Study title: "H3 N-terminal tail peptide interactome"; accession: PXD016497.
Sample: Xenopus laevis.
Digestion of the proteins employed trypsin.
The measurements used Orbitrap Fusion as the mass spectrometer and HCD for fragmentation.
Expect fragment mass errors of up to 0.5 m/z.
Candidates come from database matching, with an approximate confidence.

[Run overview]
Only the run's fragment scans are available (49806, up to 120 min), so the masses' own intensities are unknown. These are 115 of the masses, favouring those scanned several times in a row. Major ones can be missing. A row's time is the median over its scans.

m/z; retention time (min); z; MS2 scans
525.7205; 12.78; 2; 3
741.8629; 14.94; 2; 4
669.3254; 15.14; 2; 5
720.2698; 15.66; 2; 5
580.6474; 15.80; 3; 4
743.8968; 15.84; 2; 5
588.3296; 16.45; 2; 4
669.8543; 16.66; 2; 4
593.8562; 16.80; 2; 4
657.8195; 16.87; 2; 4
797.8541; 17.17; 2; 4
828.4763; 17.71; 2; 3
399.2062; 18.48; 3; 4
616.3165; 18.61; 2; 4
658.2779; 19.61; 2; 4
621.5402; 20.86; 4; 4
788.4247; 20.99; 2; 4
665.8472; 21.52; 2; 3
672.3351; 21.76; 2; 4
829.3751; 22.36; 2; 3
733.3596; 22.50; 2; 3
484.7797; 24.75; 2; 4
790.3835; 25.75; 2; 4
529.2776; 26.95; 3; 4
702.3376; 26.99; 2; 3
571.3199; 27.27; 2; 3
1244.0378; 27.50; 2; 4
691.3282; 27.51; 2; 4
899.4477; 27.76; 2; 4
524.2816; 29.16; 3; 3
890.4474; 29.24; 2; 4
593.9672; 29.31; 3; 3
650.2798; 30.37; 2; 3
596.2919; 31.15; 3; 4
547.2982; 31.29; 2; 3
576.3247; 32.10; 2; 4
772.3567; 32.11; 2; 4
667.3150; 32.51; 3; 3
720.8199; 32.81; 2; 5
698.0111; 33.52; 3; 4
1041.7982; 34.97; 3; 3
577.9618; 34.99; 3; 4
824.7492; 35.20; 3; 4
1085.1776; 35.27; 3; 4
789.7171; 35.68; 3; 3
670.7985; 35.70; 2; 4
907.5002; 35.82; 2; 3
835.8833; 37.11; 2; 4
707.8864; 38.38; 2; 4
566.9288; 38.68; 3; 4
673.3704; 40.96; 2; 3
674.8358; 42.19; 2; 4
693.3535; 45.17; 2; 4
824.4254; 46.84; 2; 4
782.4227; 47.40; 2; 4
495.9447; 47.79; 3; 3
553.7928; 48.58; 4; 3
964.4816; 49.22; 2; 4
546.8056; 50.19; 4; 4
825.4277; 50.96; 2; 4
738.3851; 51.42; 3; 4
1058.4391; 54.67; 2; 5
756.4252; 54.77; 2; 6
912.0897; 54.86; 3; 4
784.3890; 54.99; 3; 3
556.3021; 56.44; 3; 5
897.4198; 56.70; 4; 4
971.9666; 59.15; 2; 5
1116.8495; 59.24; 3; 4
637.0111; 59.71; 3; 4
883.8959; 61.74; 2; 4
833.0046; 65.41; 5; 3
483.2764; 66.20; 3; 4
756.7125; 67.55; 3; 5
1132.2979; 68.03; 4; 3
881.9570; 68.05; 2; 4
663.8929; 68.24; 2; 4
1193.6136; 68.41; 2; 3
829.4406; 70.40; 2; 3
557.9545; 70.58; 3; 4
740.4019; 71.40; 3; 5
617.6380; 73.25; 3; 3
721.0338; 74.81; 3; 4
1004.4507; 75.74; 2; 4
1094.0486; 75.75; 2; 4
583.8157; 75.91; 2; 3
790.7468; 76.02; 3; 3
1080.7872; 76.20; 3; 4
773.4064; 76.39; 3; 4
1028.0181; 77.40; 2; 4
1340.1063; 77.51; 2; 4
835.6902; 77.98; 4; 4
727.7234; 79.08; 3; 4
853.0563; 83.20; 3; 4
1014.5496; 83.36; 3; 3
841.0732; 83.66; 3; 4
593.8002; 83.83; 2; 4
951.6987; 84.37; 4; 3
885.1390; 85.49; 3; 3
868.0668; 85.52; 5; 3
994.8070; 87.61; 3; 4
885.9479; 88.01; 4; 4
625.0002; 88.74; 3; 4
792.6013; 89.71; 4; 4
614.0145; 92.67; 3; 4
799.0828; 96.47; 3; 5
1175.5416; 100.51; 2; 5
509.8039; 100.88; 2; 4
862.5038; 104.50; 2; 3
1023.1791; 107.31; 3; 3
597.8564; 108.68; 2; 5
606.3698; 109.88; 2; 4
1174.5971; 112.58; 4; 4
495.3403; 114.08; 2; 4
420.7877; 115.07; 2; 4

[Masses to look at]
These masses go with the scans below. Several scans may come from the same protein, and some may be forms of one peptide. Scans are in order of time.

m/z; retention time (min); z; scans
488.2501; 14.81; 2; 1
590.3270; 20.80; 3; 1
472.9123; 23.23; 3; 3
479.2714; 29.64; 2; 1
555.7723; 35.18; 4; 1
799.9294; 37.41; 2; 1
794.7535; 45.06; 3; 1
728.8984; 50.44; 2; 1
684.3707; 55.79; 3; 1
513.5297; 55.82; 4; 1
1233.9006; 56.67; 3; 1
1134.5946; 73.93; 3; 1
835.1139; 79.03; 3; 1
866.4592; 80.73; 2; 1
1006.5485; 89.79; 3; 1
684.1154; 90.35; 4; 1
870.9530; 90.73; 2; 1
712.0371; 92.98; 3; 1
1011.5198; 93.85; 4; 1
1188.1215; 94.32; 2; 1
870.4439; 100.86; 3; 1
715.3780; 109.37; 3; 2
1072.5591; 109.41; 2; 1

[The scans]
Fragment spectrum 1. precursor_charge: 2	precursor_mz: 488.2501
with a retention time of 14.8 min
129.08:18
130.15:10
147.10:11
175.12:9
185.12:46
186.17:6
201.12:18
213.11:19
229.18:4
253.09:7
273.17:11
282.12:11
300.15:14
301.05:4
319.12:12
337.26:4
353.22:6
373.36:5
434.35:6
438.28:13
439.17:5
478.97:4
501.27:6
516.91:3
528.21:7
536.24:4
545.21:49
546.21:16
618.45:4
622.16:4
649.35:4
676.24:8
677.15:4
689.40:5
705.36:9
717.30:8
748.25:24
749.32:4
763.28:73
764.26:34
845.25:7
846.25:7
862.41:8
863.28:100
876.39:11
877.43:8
Suggested sequence: VLSMPEGSR (confidence 99%)
Source protein: 26S proteasome non-ATPase regulatory subunit 1 (psmd1.L, Q4V874)
Ions assigned: 175.12: y1, 185.12: a2, 213.11: b2, 273.17: y5²⁺, 282.12: b3-H2O, 300.15: b3, 319.12: y3, 545.21: y5, 546.21: y5+i, 676.24: y6, 677.15: y6+i, 763.28: y7, 764.26: y7+i, 876.39: y8, 877.43: y8+i

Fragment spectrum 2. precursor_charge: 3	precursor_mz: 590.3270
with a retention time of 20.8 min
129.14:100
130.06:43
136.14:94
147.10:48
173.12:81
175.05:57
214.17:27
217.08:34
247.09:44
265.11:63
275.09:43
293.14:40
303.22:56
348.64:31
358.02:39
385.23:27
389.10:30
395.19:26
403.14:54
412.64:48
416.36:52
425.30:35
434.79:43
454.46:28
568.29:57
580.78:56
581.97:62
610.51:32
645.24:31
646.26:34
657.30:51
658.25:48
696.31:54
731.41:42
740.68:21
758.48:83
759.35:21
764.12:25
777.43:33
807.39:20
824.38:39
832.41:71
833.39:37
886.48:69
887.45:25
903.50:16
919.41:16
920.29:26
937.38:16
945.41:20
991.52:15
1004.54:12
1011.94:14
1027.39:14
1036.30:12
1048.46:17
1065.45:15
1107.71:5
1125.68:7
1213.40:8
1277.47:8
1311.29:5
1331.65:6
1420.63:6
Suggested sequence: SNRPLQQLTSLQQQK (confidence 99%)
Source protein: Vacuolar protein Sorting 37 homolog A L homeolog isoform X1 (vps37a.L, A0A1L8HU43)
Ions assigned: 147.10: y1, 275.09: y2, 348.64: b6²⁺, 358.02: b3, 385.23: y3-H2O, 403.14: y3, 412.64: b7²⁺, 568.29: b5, 696.31: b6, 731.41: y6, 807.39: b7-NH3, 824.38: b7, 832.41: y7, 833.39: y7+i, 919.41: b8-H2O, 937.38: b8, 945.41: y8, 1107.71: b10-H2O, 1125.68: b10

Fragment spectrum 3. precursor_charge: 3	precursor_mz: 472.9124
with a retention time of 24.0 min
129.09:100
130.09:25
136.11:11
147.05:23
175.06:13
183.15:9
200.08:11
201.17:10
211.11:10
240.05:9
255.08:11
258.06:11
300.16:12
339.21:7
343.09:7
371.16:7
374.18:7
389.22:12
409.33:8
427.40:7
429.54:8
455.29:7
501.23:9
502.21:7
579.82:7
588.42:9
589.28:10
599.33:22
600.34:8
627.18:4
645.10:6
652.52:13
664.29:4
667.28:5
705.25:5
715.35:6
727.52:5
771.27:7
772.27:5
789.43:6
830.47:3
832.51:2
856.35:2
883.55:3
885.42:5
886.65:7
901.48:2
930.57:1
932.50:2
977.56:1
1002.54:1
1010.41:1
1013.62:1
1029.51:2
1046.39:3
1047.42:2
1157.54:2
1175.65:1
Suggested sequence: QEDPERKYPVR (confidence 95%)
Source protein: Uncharacterized protein LOC108704223 (LOC108704223, A0A8J1LYQ9)
Ions assigned: 136.11: imm Y, 175.06: y1, 240.05: b2-H2O, 258.06: b2, 300.16: b5²⁺, 371.16: y3, 599.33: b5, 600.34: b5+i, 883.55: b7, 1029.51: b8-NH3, 1046.39: b8

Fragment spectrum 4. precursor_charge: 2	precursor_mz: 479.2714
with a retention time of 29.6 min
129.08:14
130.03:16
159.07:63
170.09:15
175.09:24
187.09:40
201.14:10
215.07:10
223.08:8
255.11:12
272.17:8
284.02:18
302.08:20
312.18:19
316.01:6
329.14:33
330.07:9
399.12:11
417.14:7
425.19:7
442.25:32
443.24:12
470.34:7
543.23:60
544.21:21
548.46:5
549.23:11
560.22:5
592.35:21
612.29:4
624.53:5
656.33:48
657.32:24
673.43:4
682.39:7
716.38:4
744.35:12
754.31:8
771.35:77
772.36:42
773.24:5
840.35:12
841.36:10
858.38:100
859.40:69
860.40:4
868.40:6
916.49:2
Suggested sequence: VSDLTLGPR (confidence 99%)
Source protein: Zona pellucida sperm-binding protein 3 (LOC108703555, A0A8J0U2G9)
Ions assigned: 159.07: a2, 175.09: y1, 187.09: b2, 255.11: y2-NH3, 272.17: y2, 284.02: b3-H2O, 302.08: b3, 312.18: y3-NH3, 329.14: y3, 425.19: y4-NH3, 442.25: y4, 443.24: y4+i, 470.34: parent-H2O²⁺, 543.23: y5, 544.21: y5+i, 612.29: b6-NH3, 656.33: y6, 657.32: y6+i, 754.31: y7-NH3, 771.35: y7, 772.36: y7+i, 840.35: y8-H2O, 858.38: y8, 859.40: y8+i

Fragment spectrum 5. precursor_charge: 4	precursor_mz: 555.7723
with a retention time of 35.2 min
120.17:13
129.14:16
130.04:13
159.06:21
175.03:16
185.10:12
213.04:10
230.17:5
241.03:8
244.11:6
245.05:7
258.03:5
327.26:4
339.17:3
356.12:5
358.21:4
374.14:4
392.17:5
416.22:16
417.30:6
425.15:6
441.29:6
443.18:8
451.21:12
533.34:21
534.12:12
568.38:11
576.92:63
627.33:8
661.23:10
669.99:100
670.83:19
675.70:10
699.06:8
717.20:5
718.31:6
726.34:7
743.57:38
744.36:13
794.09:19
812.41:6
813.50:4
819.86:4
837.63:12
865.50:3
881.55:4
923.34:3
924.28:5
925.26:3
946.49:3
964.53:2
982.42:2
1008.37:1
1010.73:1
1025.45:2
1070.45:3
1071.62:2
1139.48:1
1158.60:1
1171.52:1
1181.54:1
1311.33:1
Suggested sequence: QEDSSSTFWSPRPSPDKLR (confidence 99%)
Source protein: Zona pellucida sperm-binding protein 3 (LOC108703555, A0A8J0U2G9)
Ions assigned: 120.17: imm F, 159.06: imm W, 175.03: y1, 230.17: a2, 241.03: b2-NH3, 258.03: b2, 358.21: y6²⁺, 416.22: y3, 417.30: y3+i, 443.18: b4-NH3, 533.34: y9²⁺, 576.92: y10²⁺, 661.23: y11-H2O²⁺ or y11-NH3²⁺, 669.99: y11²⁺, 717.20: b7-H2O, 718.31: b7-NH3, 743.57: y12²⁺, 794.09: y13²⁺, 812.41: y7, 837.63: y14²⁺

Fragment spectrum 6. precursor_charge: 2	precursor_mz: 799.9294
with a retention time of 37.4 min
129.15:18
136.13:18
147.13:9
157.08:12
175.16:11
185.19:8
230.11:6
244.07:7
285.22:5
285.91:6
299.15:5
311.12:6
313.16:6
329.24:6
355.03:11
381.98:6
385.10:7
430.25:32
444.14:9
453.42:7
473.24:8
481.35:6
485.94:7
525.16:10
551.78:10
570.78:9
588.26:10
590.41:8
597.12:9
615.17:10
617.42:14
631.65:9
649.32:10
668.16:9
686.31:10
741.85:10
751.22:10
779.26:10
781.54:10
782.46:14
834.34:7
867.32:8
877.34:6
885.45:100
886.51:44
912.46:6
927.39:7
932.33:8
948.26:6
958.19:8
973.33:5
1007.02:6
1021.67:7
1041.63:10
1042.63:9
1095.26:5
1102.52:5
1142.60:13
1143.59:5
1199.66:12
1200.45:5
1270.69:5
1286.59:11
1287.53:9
Suggested sequence: ALQSGTGVPTSGIPSAR (confidence 99%)
Source protein: Uncharacterized protein (XELAEV_18038680mg, A0A974C7A6)
Ions assigned: 157.08: y1-H2O or a2, 175.16: y1, 185.19: b2, 285.22: a3, 313.16: b3, 430.25: y4, 615.17: b7, 885.45: y9, 886.51: y9+i, 912.46: b10, 1041.63: y11, 1142.60: y12, 1143.59: y12+i, 1199.66: y13, 1286.59: y14, 1287.53: y14+i

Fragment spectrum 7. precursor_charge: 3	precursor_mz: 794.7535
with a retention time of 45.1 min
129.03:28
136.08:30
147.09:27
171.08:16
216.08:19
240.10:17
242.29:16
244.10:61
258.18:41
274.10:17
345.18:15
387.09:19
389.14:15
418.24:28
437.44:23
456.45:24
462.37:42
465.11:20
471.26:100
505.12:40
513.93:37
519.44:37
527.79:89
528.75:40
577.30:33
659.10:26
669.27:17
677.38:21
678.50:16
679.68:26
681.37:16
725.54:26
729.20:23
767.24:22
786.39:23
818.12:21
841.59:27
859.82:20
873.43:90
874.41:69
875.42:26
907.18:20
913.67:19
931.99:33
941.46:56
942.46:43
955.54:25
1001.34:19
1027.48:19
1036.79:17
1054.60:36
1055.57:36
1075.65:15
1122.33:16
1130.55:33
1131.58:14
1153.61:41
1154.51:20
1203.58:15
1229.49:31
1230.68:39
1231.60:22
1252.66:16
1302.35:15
Suggested sequence: QERPQSTNIVVEQPVMQSAIK (confidence 98%)
Source protein: Zinc finger protein 638 isoform X1 (znf638.L, A0A8J1MM57)
Ions assigned: 147.09: y1, 240.10: b2-H2O, 258.18: b2, 418.24: y4, 437.44: y8²⁺, 471.26: b8²⁺, 527.79: b9²⁺, 577.30: b10²⁺, 677.38: y6, 873.43: y8, 941.46: b8, 942.46: b8+i, 1054.60: b9, 1130.55: y10, 1131.58: y10+i, 1153.61: b10, 1154.51: b10+i, 1252.66: b11

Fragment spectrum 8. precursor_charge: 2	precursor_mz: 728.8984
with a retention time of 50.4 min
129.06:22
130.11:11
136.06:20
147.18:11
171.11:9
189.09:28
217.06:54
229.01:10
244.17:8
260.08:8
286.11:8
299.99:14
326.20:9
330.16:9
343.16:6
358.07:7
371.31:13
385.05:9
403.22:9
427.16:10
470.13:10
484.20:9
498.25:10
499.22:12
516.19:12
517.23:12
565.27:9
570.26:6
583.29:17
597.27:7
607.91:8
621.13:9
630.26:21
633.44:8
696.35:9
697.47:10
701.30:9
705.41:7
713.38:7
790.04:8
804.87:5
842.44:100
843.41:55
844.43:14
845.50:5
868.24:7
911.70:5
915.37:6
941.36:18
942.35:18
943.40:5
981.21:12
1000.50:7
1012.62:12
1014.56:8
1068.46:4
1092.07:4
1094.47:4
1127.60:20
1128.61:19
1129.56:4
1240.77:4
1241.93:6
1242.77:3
Suggested sequence: SELDAVPDIKELK (confidence 99%)
Source protein: RNA helicase (XELAEV_18012344mg, A0A974DNL4)
Ions assigned: 129.06: y1-H2O, 147.18: y1, 189.09: a2, 217.06: b2, 260.08: y2, 330.16: b3, 427.16: b4-H2O, 498.25: b5-H2O, 499.22: y4-H2O or b5-NH3, 516.19: b5, 597.27: b6-H2O, 621.13: y11²⁺, 630.26: y5, 842.44: y7, 843.41: y7+i, 941.36: y8, 1012.62: y9, 1068.46: b10, 1127.60: y10, 1240.77: y11

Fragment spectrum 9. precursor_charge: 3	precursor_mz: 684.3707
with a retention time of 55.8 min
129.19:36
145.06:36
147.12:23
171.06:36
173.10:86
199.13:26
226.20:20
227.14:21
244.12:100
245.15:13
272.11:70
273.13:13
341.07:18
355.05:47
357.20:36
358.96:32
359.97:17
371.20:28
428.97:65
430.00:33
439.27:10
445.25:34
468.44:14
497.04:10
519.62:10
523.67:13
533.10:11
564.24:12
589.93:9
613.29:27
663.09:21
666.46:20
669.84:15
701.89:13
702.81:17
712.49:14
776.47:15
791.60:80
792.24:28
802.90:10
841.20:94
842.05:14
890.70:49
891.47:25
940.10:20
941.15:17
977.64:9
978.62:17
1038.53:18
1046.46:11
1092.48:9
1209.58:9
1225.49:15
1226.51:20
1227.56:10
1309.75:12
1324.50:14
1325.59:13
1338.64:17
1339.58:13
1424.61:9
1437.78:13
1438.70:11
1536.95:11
Suggested sequence: TAVVVGCITDDVRIHDIPK (confidence 99%)
Source protein: Large ribosomal subunit protein uL15/eL18 domain-containing protein (XELAEV_18035926mg, A0A974CHT5)
Ions assigned: 145.06: a2, 147.12: y1, 173.10: b2, 226.20: y2-H2O, 227.14: y2-NH3, 244.12: y2, 272.11: b3, 357.20: y3, 371.20: b4, 791.60: y14²⁺, 841.20: y15²⁺, 890.70: y16²⁺, 940.10: y17²⁺, 977.64: y8, 1092.48: y9

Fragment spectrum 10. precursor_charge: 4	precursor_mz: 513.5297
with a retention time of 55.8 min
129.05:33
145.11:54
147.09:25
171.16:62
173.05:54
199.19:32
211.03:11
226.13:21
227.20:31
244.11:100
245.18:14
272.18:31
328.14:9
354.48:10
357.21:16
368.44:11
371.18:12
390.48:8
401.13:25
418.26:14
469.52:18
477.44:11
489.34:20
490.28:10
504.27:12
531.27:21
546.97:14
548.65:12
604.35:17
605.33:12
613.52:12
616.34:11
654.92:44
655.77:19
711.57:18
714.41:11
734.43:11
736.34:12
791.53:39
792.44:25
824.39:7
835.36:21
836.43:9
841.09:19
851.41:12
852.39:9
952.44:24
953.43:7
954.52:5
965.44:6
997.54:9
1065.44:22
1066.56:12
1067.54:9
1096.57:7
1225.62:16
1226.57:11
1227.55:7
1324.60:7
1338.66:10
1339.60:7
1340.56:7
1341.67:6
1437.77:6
Same neutral mass as scan 9, in a different charge state and at about the same time. The peaks in common include that scan's b2, b3, b4, y1, y2, y3, y14²⁺ and y15²⁺.
Suggested sequence: TAVVVGCITDDVRIHDIPK (confidence 99%)
Source protein: Large ribosomal subunit protein uL15/eL18 domain-containing protein (XELAEV_18035926mg, A0A974CHT5)
Ions assigned: 129.05: y1-H2O, 145.11: a2, 147.09: y1, 173.05: b2, 226.13: y2-H2O, 244.11: y2, 272.18: b3, 357.21: y3, 371.18: b4, 489.34: y8²⁺, 546.97: y9²⁺, 604.35: y10²⁺, 654.92: y11²⁺, 711.57: y12²⁺, 791.53: y14²⁺, 841.09: y15²⁺

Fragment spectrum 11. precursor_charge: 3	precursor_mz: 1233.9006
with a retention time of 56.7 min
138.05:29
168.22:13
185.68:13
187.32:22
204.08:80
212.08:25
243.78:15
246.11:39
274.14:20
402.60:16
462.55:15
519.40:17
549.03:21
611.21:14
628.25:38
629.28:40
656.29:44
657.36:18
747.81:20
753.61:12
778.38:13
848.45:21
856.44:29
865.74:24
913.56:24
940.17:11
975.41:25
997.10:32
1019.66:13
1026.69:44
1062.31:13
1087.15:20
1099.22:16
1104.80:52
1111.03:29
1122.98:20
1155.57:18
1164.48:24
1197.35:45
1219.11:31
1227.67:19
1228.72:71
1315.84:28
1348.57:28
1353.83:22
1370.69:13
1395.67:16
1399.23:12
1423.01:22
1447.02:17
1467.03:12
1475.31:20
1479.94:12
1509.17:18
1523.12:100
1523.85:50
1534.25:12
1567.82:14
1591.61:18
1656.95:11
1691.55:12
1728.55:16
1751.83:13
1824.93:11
Suggested sequence: FLEEHPGGEEVLREQAGGDATETFEDIGHSTDAR (confidence 90%)
Source protein: Cytochrome b5 (cyb5a.L, Q6DE13)
Ions assigned: 246.11: y2, 519.40: b4, 549.03: y5, 628.25: a5, 656.29: b5, 657.36: b5+i, 747.81: b13²⁺, 856.44: y8, 940.17: b17²⁺ or y18²⁺, 975.41: y19²⁺, 1348.57: y12, 1423.01: b26²⁺, 1523.12: y29²⁺, 1591.61: y30²⁺

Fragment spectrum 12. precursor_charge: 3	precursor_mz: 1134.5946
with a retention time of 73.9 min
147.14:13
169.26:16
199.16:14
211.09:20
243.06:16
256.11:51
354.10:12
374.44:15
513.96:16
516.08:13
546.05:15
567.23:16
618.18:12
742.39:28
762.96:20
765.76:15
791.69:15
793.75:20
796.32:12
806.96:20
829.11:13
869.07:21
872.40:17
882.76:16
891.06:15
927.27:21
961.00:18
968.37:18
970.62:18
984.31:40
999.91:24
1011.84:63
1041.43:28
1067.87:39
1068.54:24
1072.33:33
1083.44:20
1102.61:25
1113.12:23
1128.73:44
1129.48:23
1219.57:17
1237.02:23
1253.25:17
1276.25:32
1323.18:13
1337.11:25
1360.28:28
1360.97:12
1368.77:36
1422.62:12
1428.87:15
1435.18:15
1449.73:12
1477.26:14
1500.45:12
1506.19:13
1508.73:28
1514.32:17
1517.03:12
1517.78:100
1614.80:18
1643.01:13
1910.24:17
Suggested sequence: AALLPAEGQLNEEVGQPAIAEDTVNKPVIEER via the M+1 peak (confidence 60%) or AALLPAEGQLN[Deamidated]EEVGQPAIAEDTVNKPVIEER (confidence 20%) or AALLPAEGQLNEEVGQ[Deamidated]PAIAEDTVNKPVIEER (confidence 5%)
Source protein: Microtubule-associated protein (XELAEV_18032736mg, A0A974HDC1)
Ions assigned (best match): 256.11: b3, 546.05: y4, 742.39: y6, 806.96: y14²⁺, 891.06: y16²⁺, 984.31: y8, 1011.84: y28³⁺, 1083.44: y9, 1219.57: y22²⁺, 1517.03: y28²⁺

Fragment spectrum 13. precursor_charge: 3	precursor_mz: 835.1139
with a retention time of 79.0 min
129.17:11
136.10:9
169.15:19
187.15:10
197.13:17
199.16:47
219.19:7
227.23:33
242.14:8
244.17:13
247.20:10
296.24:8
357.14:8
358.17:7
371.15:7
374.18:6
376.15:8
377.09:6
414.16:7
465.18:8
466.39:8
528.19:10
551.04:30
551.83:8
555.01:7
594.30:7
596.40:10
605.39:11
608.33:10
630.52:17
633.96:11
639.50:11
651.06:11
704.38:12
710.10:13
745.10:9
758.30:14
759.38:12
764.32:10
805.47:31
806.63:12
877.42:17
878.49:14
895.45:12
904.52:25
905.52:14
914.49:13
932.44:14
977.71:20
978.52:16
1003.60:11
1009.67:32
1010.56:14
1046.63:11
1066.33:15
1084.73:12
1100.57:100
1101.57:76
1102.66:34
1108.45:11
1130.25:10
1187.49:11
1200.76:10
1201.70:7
Suggested sequence: LLEGDSFDLQDAVPVVTTQTVKK (confidence 90%)
Source protein: Keratin, type I cytoskeletal 18-A (krt18-a, P08802) (or a close relative)
Ions assigned: 199.16: a2, 227.23: b2, 374.18: y3, 528.19: b5, 551.04: y10²⁺, 608.33: b11-H2O²⁺, 630.52: y17³⁺, 704.38: y6, 805.47: y7, 806.63: y7+i, 877.42: b8, 904.52: y8, 905.52: y8+i, 1003.60: y9, 1100.57: y10, 1101.57: y10+i, 1130.25: y21-H2O²⁺

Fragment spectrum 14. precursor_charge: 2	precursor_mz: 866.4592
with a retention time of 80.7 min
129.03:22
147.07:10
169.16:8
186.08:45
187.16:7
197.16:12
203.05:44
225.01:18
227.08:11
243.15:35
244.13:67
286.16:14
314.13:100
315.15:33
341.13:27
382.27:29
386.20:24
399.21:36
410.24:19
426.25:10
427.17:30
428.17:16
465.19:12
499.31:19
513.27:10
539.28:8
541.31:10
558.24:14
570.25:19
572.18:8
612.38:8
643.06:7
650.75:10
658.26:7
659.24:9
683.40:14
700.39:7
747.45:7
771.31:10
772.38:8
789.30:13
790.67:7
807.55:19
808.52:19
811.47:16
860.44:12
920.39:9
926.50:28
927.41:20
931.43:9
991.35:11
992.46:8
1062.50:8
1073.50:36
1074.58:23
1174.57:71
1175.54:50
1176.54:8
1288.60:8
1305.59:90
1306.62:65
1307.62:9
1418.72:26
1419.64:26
Suggested sequence: AGGQIMTFDQLALAAPK (confidence 99%)
Source protein: a variant or close relative of Large ribosomal subunit protein uL15/eL18 domain-containing protein (XELAEV_18035926mg, A0A974CHT5)
Ions assigned: 129.03: b2, 147.07: y1, 169.16: b3-NH3, 186.08: b3, 227.08: y2-NH3, 244.13: y2, 286.16: a4, 314.13: b4, 386.20: y4, 399.21: a5, 410.24: b5-NH3, 427.17: b5, 499.31: y5, 541.31: b6-NH3, 558.24: b6, 570.25: y6, 659.24: b7, 683.40: y7, 789.30: b8-NH3, 811.47: y8, 926.50: y9, 927.41: y9+i, 1073.50: y10, 1074.58: y10+i, 1174.57: y11, 1175.54: y11+i, 1288.60: y12-NH3, 1305.59: y12, 1306.62: y12+i, 1418.72: y13, 1419.64: y13+i

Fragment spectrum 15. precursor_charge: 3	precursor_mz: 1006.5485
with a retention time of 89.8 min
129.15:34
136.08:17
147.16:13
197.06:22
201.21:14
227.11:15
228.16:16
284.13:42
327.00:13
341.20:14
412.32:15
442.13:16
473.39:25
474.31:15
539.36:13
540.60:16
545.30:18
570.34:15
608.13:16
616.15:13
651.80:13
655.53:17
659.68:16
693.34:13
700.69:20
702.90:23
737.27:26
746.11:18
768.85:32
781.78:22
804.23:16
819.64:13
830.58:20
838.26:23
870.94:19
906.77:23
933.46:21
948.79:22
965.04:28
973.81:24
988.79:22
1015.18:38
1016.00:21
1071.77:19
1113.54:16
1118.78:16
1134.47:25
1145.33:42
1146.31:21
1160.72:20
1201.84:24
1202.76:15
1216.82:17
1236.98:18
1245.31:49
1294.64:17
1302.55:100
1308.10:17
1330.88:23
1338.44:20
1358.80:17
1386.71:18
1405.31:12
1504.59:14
Suggested sequence: STLINSLFLTDLYPERVVPGAADKIER (confidence 90%)
Source protein: Septin-2A (sept2-a, Q9DE33)
Ions assigned: 136.08: imm Y, 284.13: b3-H2O, 545.30: y4, 616.15: b6, 768.85: y14²⁺, 830.58: y22³⁺, 948.79: b26³⁺, 1015.18: y18²⁺, 1145.33: y20²⁺, 1201.84: y21²⁺, 1245.31: y22²⁺, 1302.55: y23²⁺, 1358.80: y24²⁺

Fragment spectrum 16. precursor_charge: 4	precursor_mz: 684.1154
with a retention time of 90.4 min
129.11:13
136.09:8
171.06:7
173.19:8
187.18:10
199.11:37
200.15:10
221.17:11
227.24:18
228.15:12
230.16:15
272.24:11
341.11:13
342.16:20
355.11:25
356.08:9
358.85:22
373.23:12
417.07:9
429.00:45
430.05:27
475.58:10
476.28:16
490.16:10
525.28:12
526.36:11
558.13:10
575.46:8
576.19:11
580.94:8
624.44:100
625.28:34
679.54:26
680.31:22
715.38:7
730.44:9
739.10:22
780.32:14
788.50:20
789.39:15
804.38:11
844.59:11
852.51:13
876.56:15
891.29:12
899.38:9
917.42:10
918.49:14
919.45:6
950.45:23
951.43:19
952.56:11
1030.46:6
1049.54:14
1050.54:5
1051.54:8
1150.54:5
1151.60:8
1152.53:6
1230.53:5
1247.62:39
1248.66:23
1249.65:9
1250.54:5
Suggested sequence: LLDFGGLSNLQVTQPTVGMNFKTPR (confidence 99%)
Source protein: Small ribosomal subunit protein eS17 (XELAEV_18020741mg, A0A974HR99)
Ions assigned: 187.18: y3²⁺, 199.11: a2, 227.24: b2, 272.24: y2, 342.16: b3, 358.85: b7²⁺, 373.23: y3, 525.28: y9²⁺, 624.44: y11²⁺, 739.10: y13²⁺, 788.50: y14²⁺, 852.51: y15²⁺, 899.38: b9-H2O, 917.42: b9, 950.45: y8, 1030.46: b10, 1049.54: y9, 1050.54: y9+i, 1150.54: y10, 1230.53: y11-NH3, 1247.62: y11, 1248.66: y11+i

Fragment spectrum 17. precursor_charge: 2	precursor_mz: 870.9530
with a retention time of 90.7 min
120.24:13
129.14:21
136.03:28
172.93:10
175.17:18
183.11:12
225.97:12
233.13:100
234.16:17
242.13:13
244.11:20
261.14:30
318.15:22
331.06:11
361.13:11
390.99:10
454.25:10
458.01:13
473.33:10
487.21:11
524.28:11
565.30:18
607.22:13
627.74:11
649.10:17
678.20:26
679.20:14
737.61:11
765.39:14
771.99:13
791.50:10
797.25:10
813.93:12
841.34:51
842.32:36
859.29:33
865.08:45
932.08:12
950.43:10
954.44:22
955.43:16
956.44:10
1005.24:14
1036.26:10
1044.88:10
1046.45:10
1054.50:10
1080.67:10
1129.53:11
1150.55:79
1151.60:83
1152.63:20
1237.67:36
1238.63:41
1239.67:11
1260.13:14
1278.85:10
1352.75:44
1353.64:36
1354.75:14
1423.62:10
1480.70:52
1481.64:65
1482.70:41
Suggested sequence: FIGADSPVIYITCSVR (confidence 99%)
Source protein: Zona pellucida sperm-binding protein 3 (LOC108703555, A0A8J0U2G9)
Ions assigned: 136.03: imm Y, 175.17: y1, 233.13: a2, 261.14: b2, 318.15: b3, 361.13: y3, 487.21: b5-NH3, 565.30: y5, 678.20: y6, 679.20: y6+i, 841.34: y7, 954.44: y8, 955.43: y8+i, 1150.55: y10, 1237.67: y11, 1352.75: y12, 1353.64: y12+i, 1423.62: y13, 1480.70: y14

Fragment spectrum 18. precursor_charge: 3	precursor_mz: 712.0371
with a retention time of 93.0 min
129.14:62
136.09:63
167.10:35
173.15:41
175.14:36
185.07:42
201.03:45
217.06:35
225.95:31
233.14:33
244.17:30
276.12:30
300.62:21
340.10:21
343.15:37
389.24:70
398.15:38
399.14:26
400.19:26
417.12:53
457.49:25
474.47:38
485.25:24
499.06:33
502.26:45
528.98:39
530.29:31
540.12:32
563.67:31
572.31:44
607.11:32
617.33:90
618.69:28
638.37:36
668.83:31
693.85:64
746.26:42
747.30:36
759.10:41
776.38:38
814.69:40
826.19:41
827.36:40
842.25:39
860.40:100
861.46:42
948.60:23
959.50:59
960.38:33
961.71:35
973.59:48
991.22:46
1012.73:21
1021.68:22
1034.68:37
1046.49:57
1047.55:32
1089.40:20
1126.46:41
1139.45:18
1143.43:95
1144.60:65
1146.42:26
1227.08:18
Suggested sequence: QFLILNDFPSVNESINQR (confidence 99%)
Source protein: Mediator of RNA polymerase II transcription subunit 22 (med22, Q6GQ95)
Ions assigned: 175.14: y1, 276.12: b2, 389.24: b3, 417.12: y3, 485.25: b4-NH3, 502.26: b4, 530.29: y4, 572.31: y10²⁺, 617.33: y5, 746.26: y6, 860.40: y7, 861.46: y7+i, 959.50: y8, 960.38: y8+i, 1046.49: y9, 1047.55: y9+i, 1143.43: y10, 1144.60: y10+i

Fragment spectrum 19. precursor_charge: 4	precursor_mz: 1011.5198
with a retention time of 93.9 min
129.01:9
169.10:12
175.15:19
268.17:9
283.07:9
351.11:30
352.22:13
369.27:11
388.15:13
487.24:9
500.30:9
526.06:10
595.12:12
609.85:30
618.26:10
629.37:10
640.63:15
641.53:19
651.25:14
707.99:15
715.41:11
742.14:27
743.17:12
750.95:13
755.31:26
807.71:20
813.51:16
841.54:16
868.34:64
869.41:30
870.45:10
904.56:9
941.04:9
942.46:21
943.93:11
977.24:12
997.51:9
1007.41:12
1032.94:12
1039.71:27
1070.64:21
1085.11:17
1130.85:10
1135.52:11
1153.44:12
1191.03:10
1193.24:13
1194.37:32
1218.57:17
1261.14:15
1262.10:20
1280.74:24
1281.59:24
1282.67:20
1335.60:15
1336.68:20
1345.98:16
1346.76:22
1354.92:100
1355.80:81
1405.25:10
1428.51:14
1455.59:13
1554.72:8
Suggested sequence: THSSLGGDIPAVTVPDSSLSKPEEEQTPLQEALNQLVR (confidence 90%)
Source protein: Bromo domain-containing protein (XELAEV_18022463mg, A0A974D544)
Ions assigned: 175.15: y1, 369.27: y3-H2O or b8-H2O²⁺, 526.06: b5, 629.37: y5, 755.31: b8, 813.51: y7, 868.34: b9, 869.41: b9+i, 942.46: y8, 1070.64: y9, 1135.52: b12, 1194.37: b24-H2O²⁺, 1218.57: b13-H2O, 1280.74: y11, 1281.59: y11+i, 1335.60: b14, 1354.92: y24²⁺

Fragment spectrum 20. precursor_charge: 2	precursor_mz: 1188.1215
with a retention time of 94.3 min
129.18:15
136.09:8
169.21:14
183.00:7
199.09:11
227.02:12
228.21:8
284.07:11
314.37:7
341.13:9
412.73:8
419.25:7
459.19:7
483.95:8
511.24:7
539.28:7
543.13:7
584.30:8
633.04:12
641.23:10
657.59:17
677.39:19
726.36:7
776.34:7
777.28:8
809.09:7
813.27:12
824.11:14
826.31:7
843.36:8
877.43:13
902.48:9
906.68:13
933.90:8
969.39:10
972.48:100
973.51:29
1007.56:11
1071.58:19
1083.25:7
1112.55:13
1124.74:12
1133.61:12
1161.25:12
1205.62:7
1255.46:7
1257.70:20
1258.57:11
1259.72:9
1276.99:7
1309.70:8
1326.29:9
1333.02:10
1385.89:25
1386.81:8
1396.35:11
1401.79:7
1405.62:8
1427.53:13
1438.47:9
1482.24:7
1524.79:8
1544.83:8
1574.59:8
Compared with scan 13, the neutral mass is about 128.09 Da lighter. The peaks in common include scan 13's b2 and b8. Moved by the same mass: that scan's y7 to 677.39 (y6 here), y8 to 776.34 (y7 here), y10 to 972.48 (y9 here).
Suggested sequence: LLEGDSFDLQDAVPVVTTQTVK (confidence 90%)
Source protein: Keratin, type I cytoskeletal 18-A (krt18-a, P08802) (or a close relative)
Ions assigned: 129.18: y1-H2O, 199.09: a2, 227.02: b2, 511.24: b5-NH3, 677.39: y6, 776.34: y7, 877.43: b8, 972.48: y9, 973.51: y9+i, 1071.58: y10, 1124.74: y11-H2O, 1205.62: a11, 1257.70: y12, 1258.57: y12+i, 1385.89: y13, 1386.81: y13+i

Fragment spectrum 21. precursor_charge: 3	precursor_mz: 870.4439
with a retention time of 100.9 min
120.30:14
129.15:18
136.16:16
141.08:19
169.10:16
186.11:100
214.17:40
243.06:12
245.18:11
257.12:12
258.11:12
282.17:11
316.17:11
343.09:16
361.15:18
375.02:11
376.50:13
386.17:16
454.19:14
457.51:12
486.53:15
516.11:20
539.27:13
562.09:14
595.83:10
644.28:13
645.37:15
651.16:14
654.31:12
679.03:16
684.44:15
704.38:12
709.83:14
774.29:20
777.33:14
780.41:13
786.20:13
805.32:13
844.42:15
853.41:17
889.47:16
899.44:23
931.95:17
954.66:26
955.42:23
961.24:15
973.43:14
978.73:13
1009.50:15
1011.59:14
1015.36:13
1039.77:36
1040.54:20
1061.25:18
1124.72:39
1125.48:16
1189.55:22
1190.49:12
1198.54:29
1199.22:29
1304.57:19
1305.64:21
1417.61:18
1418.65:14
Suggested sequence: NVFGLGIFDEVLDSEEAEKIQQK via the M+1 peak (confidence 99%)
Source protein: Bromo domain-containing protein (XELAEV_18022463mg, A0A974D544)
Ions assigned: 186.11: a2, 214.17: b2, 257.12: y2-H2O, 343.09: b3-H2O, 361.15: b3, 386.17: y3-NH3, 516.11: y4, 644.28: y5, 844.42: y7, 954.66: y16²⁺, 973.43: y8, 1039.77: y18²⁺, 1124.72: y20²⁺, 1189.55: y10, 1190.49: y10+i, 1198.54: y21²⁺, 1304.57: y11 or b12, 1417.61: y12, 1418.65: y12+i

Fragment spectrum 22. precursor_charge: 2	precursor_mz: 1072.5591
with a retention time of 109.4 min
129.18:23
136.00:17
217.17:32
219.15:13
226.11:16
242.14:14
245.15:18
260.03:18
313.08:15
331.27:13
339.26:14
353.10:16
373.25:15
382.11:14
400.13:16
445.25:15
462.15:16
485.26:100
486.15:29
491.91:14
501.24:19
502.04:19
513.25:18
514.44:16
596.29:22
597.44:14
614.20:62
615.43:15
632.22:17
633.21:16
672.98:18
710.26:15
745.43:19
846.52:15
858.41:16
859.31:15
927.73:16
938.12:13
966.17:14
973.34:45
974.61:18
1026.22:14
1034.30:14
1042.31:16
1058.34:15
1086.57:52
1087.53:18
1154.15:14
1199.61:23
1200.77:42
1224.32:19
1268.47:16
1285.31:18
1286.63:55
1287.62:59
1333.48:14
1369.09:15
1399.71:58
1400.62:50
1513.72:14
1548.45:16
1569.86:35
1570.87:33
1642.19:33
Suggested sequence: MITSAAGILSLLDEDEPQLK (confidence 99%)
Source protein: 26S proteasome non-ATPase regulatory subunit 1 (psmd1.L, Q4V874)
Ions assigned: 129.18: y1-H2O, 217.17: a2, 242.14: y2-H2O, 245.15: b2, 485.26: y4, 596.29: y5-H2O, 614.20: y5 or b7-H2O, 632.22: b7, 745.43: b8, 858.41: y7 or b9, 973.34: y8, 1086.57: y9, 1087.53: y9+i, 1199.61: y10, 1286.63: y11, 1399.71: y12, 1400.62: y12+i, 1569.86: y14, 1570.87: y14+i

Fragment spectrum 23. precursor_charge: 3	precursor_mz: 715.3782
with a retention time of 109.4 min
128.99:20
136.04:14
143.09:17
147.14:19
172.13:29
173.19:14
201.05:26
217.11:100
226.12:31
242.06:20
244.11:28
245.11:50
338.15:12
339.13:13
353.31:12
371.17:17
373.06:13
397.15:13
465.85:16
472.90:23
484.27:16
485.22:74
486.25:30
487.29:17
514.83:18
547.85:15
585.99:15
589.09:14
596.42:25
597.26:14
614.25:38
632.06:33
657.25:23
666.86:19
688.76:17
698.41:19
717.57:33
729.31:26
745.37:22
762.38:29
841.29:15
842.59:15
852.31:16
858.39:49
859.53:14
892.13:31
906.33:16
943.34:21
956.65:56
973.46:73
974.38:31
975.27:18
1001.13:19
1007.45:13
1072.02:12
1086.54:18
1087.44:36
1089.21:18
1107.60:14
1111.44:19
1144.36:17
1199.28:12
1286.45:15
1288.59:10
Same neutral mass as scan 22, in a different charge state and at about the same time. The peaks in common include that scan's b2, b8, y4, y8 and y9.
Suggested sequence: MITSAAGILSLLDEDEPQLK (confidence 99%)
Source protein: 26S proteasome non-ATPase regulatory subunit 1 (psmd1.L, Q4V874)
Ions assigned: 147.14: y1, 217.11: a2, 245.11: b2, 371.17: y3-NH3, 485.22: y4, 486.25: y4+i, 614.25: y5, 729.31: y6, 745.37: b8, 841.29: y7-NH3, 858.39: y7 or b9, 973.46: y8, 974.38: y8+i, 1007.45: y19²⁺, 1086.54: y9

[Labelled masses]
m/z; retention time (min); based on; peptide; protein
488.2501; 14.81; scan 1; VLSMPEGSR; psmd1.L
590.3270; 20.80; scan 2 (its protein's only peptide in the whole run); SNRPLQQLTSLQQQK; vps37a.L (rests on one peptide)
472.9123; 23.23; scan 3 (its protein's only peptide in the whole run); QEDPERKYPVR; Uncharacterized protein LOC108704223 (A0A8J1LYQ9) (rests on one peptide)
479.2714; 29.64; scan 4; VSDLTLGPR; Zona pellucida sperm-binding protein 3 (A0A8J0U2G9)
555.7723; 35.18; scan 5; QEDSSSTFWSPRPSPDKLR; Zona pellucida sperm-binding protein 3 (A0A8J0U2G9)
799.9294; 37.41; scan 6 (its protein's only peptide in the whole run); ALQSGTGVPTSGIPSAR; Uncharacterized protein (A0A974C7A6) (rests on one peptide)
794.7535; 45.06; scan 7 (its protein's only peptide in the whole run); QERPQSTNIVVEQPVMQSAIK; znf638.L (rests on one peptide)
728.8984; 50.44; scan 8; SELDAVPDIKELK; RNA helicase (A0A974DNL4)
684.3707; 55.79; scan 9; TAVVVGCITDDVRIHDIPK; Large ribosomal subunit protein uL15/eL18 domain-containing protein (A0A974CHT5)
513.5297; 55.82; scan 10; TAVVVGCITDDVRIHDIPK; Large ribosomal subunit protein uL15/eL18 domain-containing protein (A0A974CHT5)
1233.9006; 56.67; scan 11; FLEEHPGGEEVLREQAGGDATETFEDIGHSTDAR; cyb5a.L
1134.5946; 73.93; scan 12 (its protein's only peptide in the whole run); AALLPAEGQLNEEVGQPAIAEDTVNKPVIEER via the M+1 peak (uncertain); Microtubule-associated protein (A0A974HDC1) (rests on one peptide)
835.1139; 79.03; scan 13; LLEGDSFDLQDAVPVVTTQTVKK; krt18-a (or a close relative)
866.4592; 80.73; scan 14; AGGQIMTFDQLALAAPK; a variant or close relative of Large ribosomal subunit protein uL15/eL18 domain-containing protein (A0A974CHT5)
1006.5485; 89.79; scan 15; STLINSLFLTDLYPERVVPGAADKIER; sept2-a
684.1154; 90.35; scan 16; LLDFGGLSNLQVTQPTVGMNFKTPR; Small ribosomal subunit protein eS17 (A0A974HR99)
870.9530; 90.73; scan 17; FIGADSPVIYITCSVR; Zona pellucida sperm-binding protein 3 (A0A8J0U2G9)
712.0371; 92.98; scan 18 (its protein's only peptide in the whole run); QFLILNDFPSVNESINQR; med22 (rests on one peptide)
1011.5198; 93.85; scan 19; THSSLGGDIPAVTVPDSSLSKPEEEQTPLQEALNQLVR; Bromo domain-containing protein (A0A974D544)
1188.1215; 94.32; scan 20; LLEGDSFDLQDAVPVVTTQTVK; krt18-a (or a close relative)
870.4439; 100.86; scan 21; NVFGLGIFDEVLDSEEAEKIQQK via the M+1 peak; Bromo domain-containing protein (A0A974D544)
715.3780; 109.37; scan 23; MITSAAGILSLLDEDEPQLK; psmd1.L
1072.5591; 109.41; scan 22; MITSAAGILSLLDEDEPQLK; psmd1.L

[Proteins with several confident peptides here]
- Scans 1, 22 and 23: 2 peptides of 26S proteasome non-ATPase regulatory subunit 1 (psmd1.L, Q4V874). These scans cover residues 1-20 and 889-897 of its 951 residues.
- Scans 4, 5 and 17: 3 peptides of Zona pellucida sperm-binding protein 3 (LOC108703555, A0A8J0U2G9). These scans cover residues 98-106, 273-291 and 299-314 of its 447 residues.
- Scans 9, 10 and 14: 2 peptides of Large ribosomal subunit protein uL15/eL18 domain-containing protein (XELAEV_18035926mg, A0A974CHT5) or of its close relatives.
- Scans 13 and 20: 2 peptides of Keratin, type I cytoskeletal 18-A (krt18-a, P08802). These scans cover residues 381-403 of its 428 residues.
- Scans 19 and 21: 2 peptides of Bromo domain-containing protein (XELAEV_18022463mg, A0A974D544). These scans cover residues 111-148 and 507-529 of its 638 residues.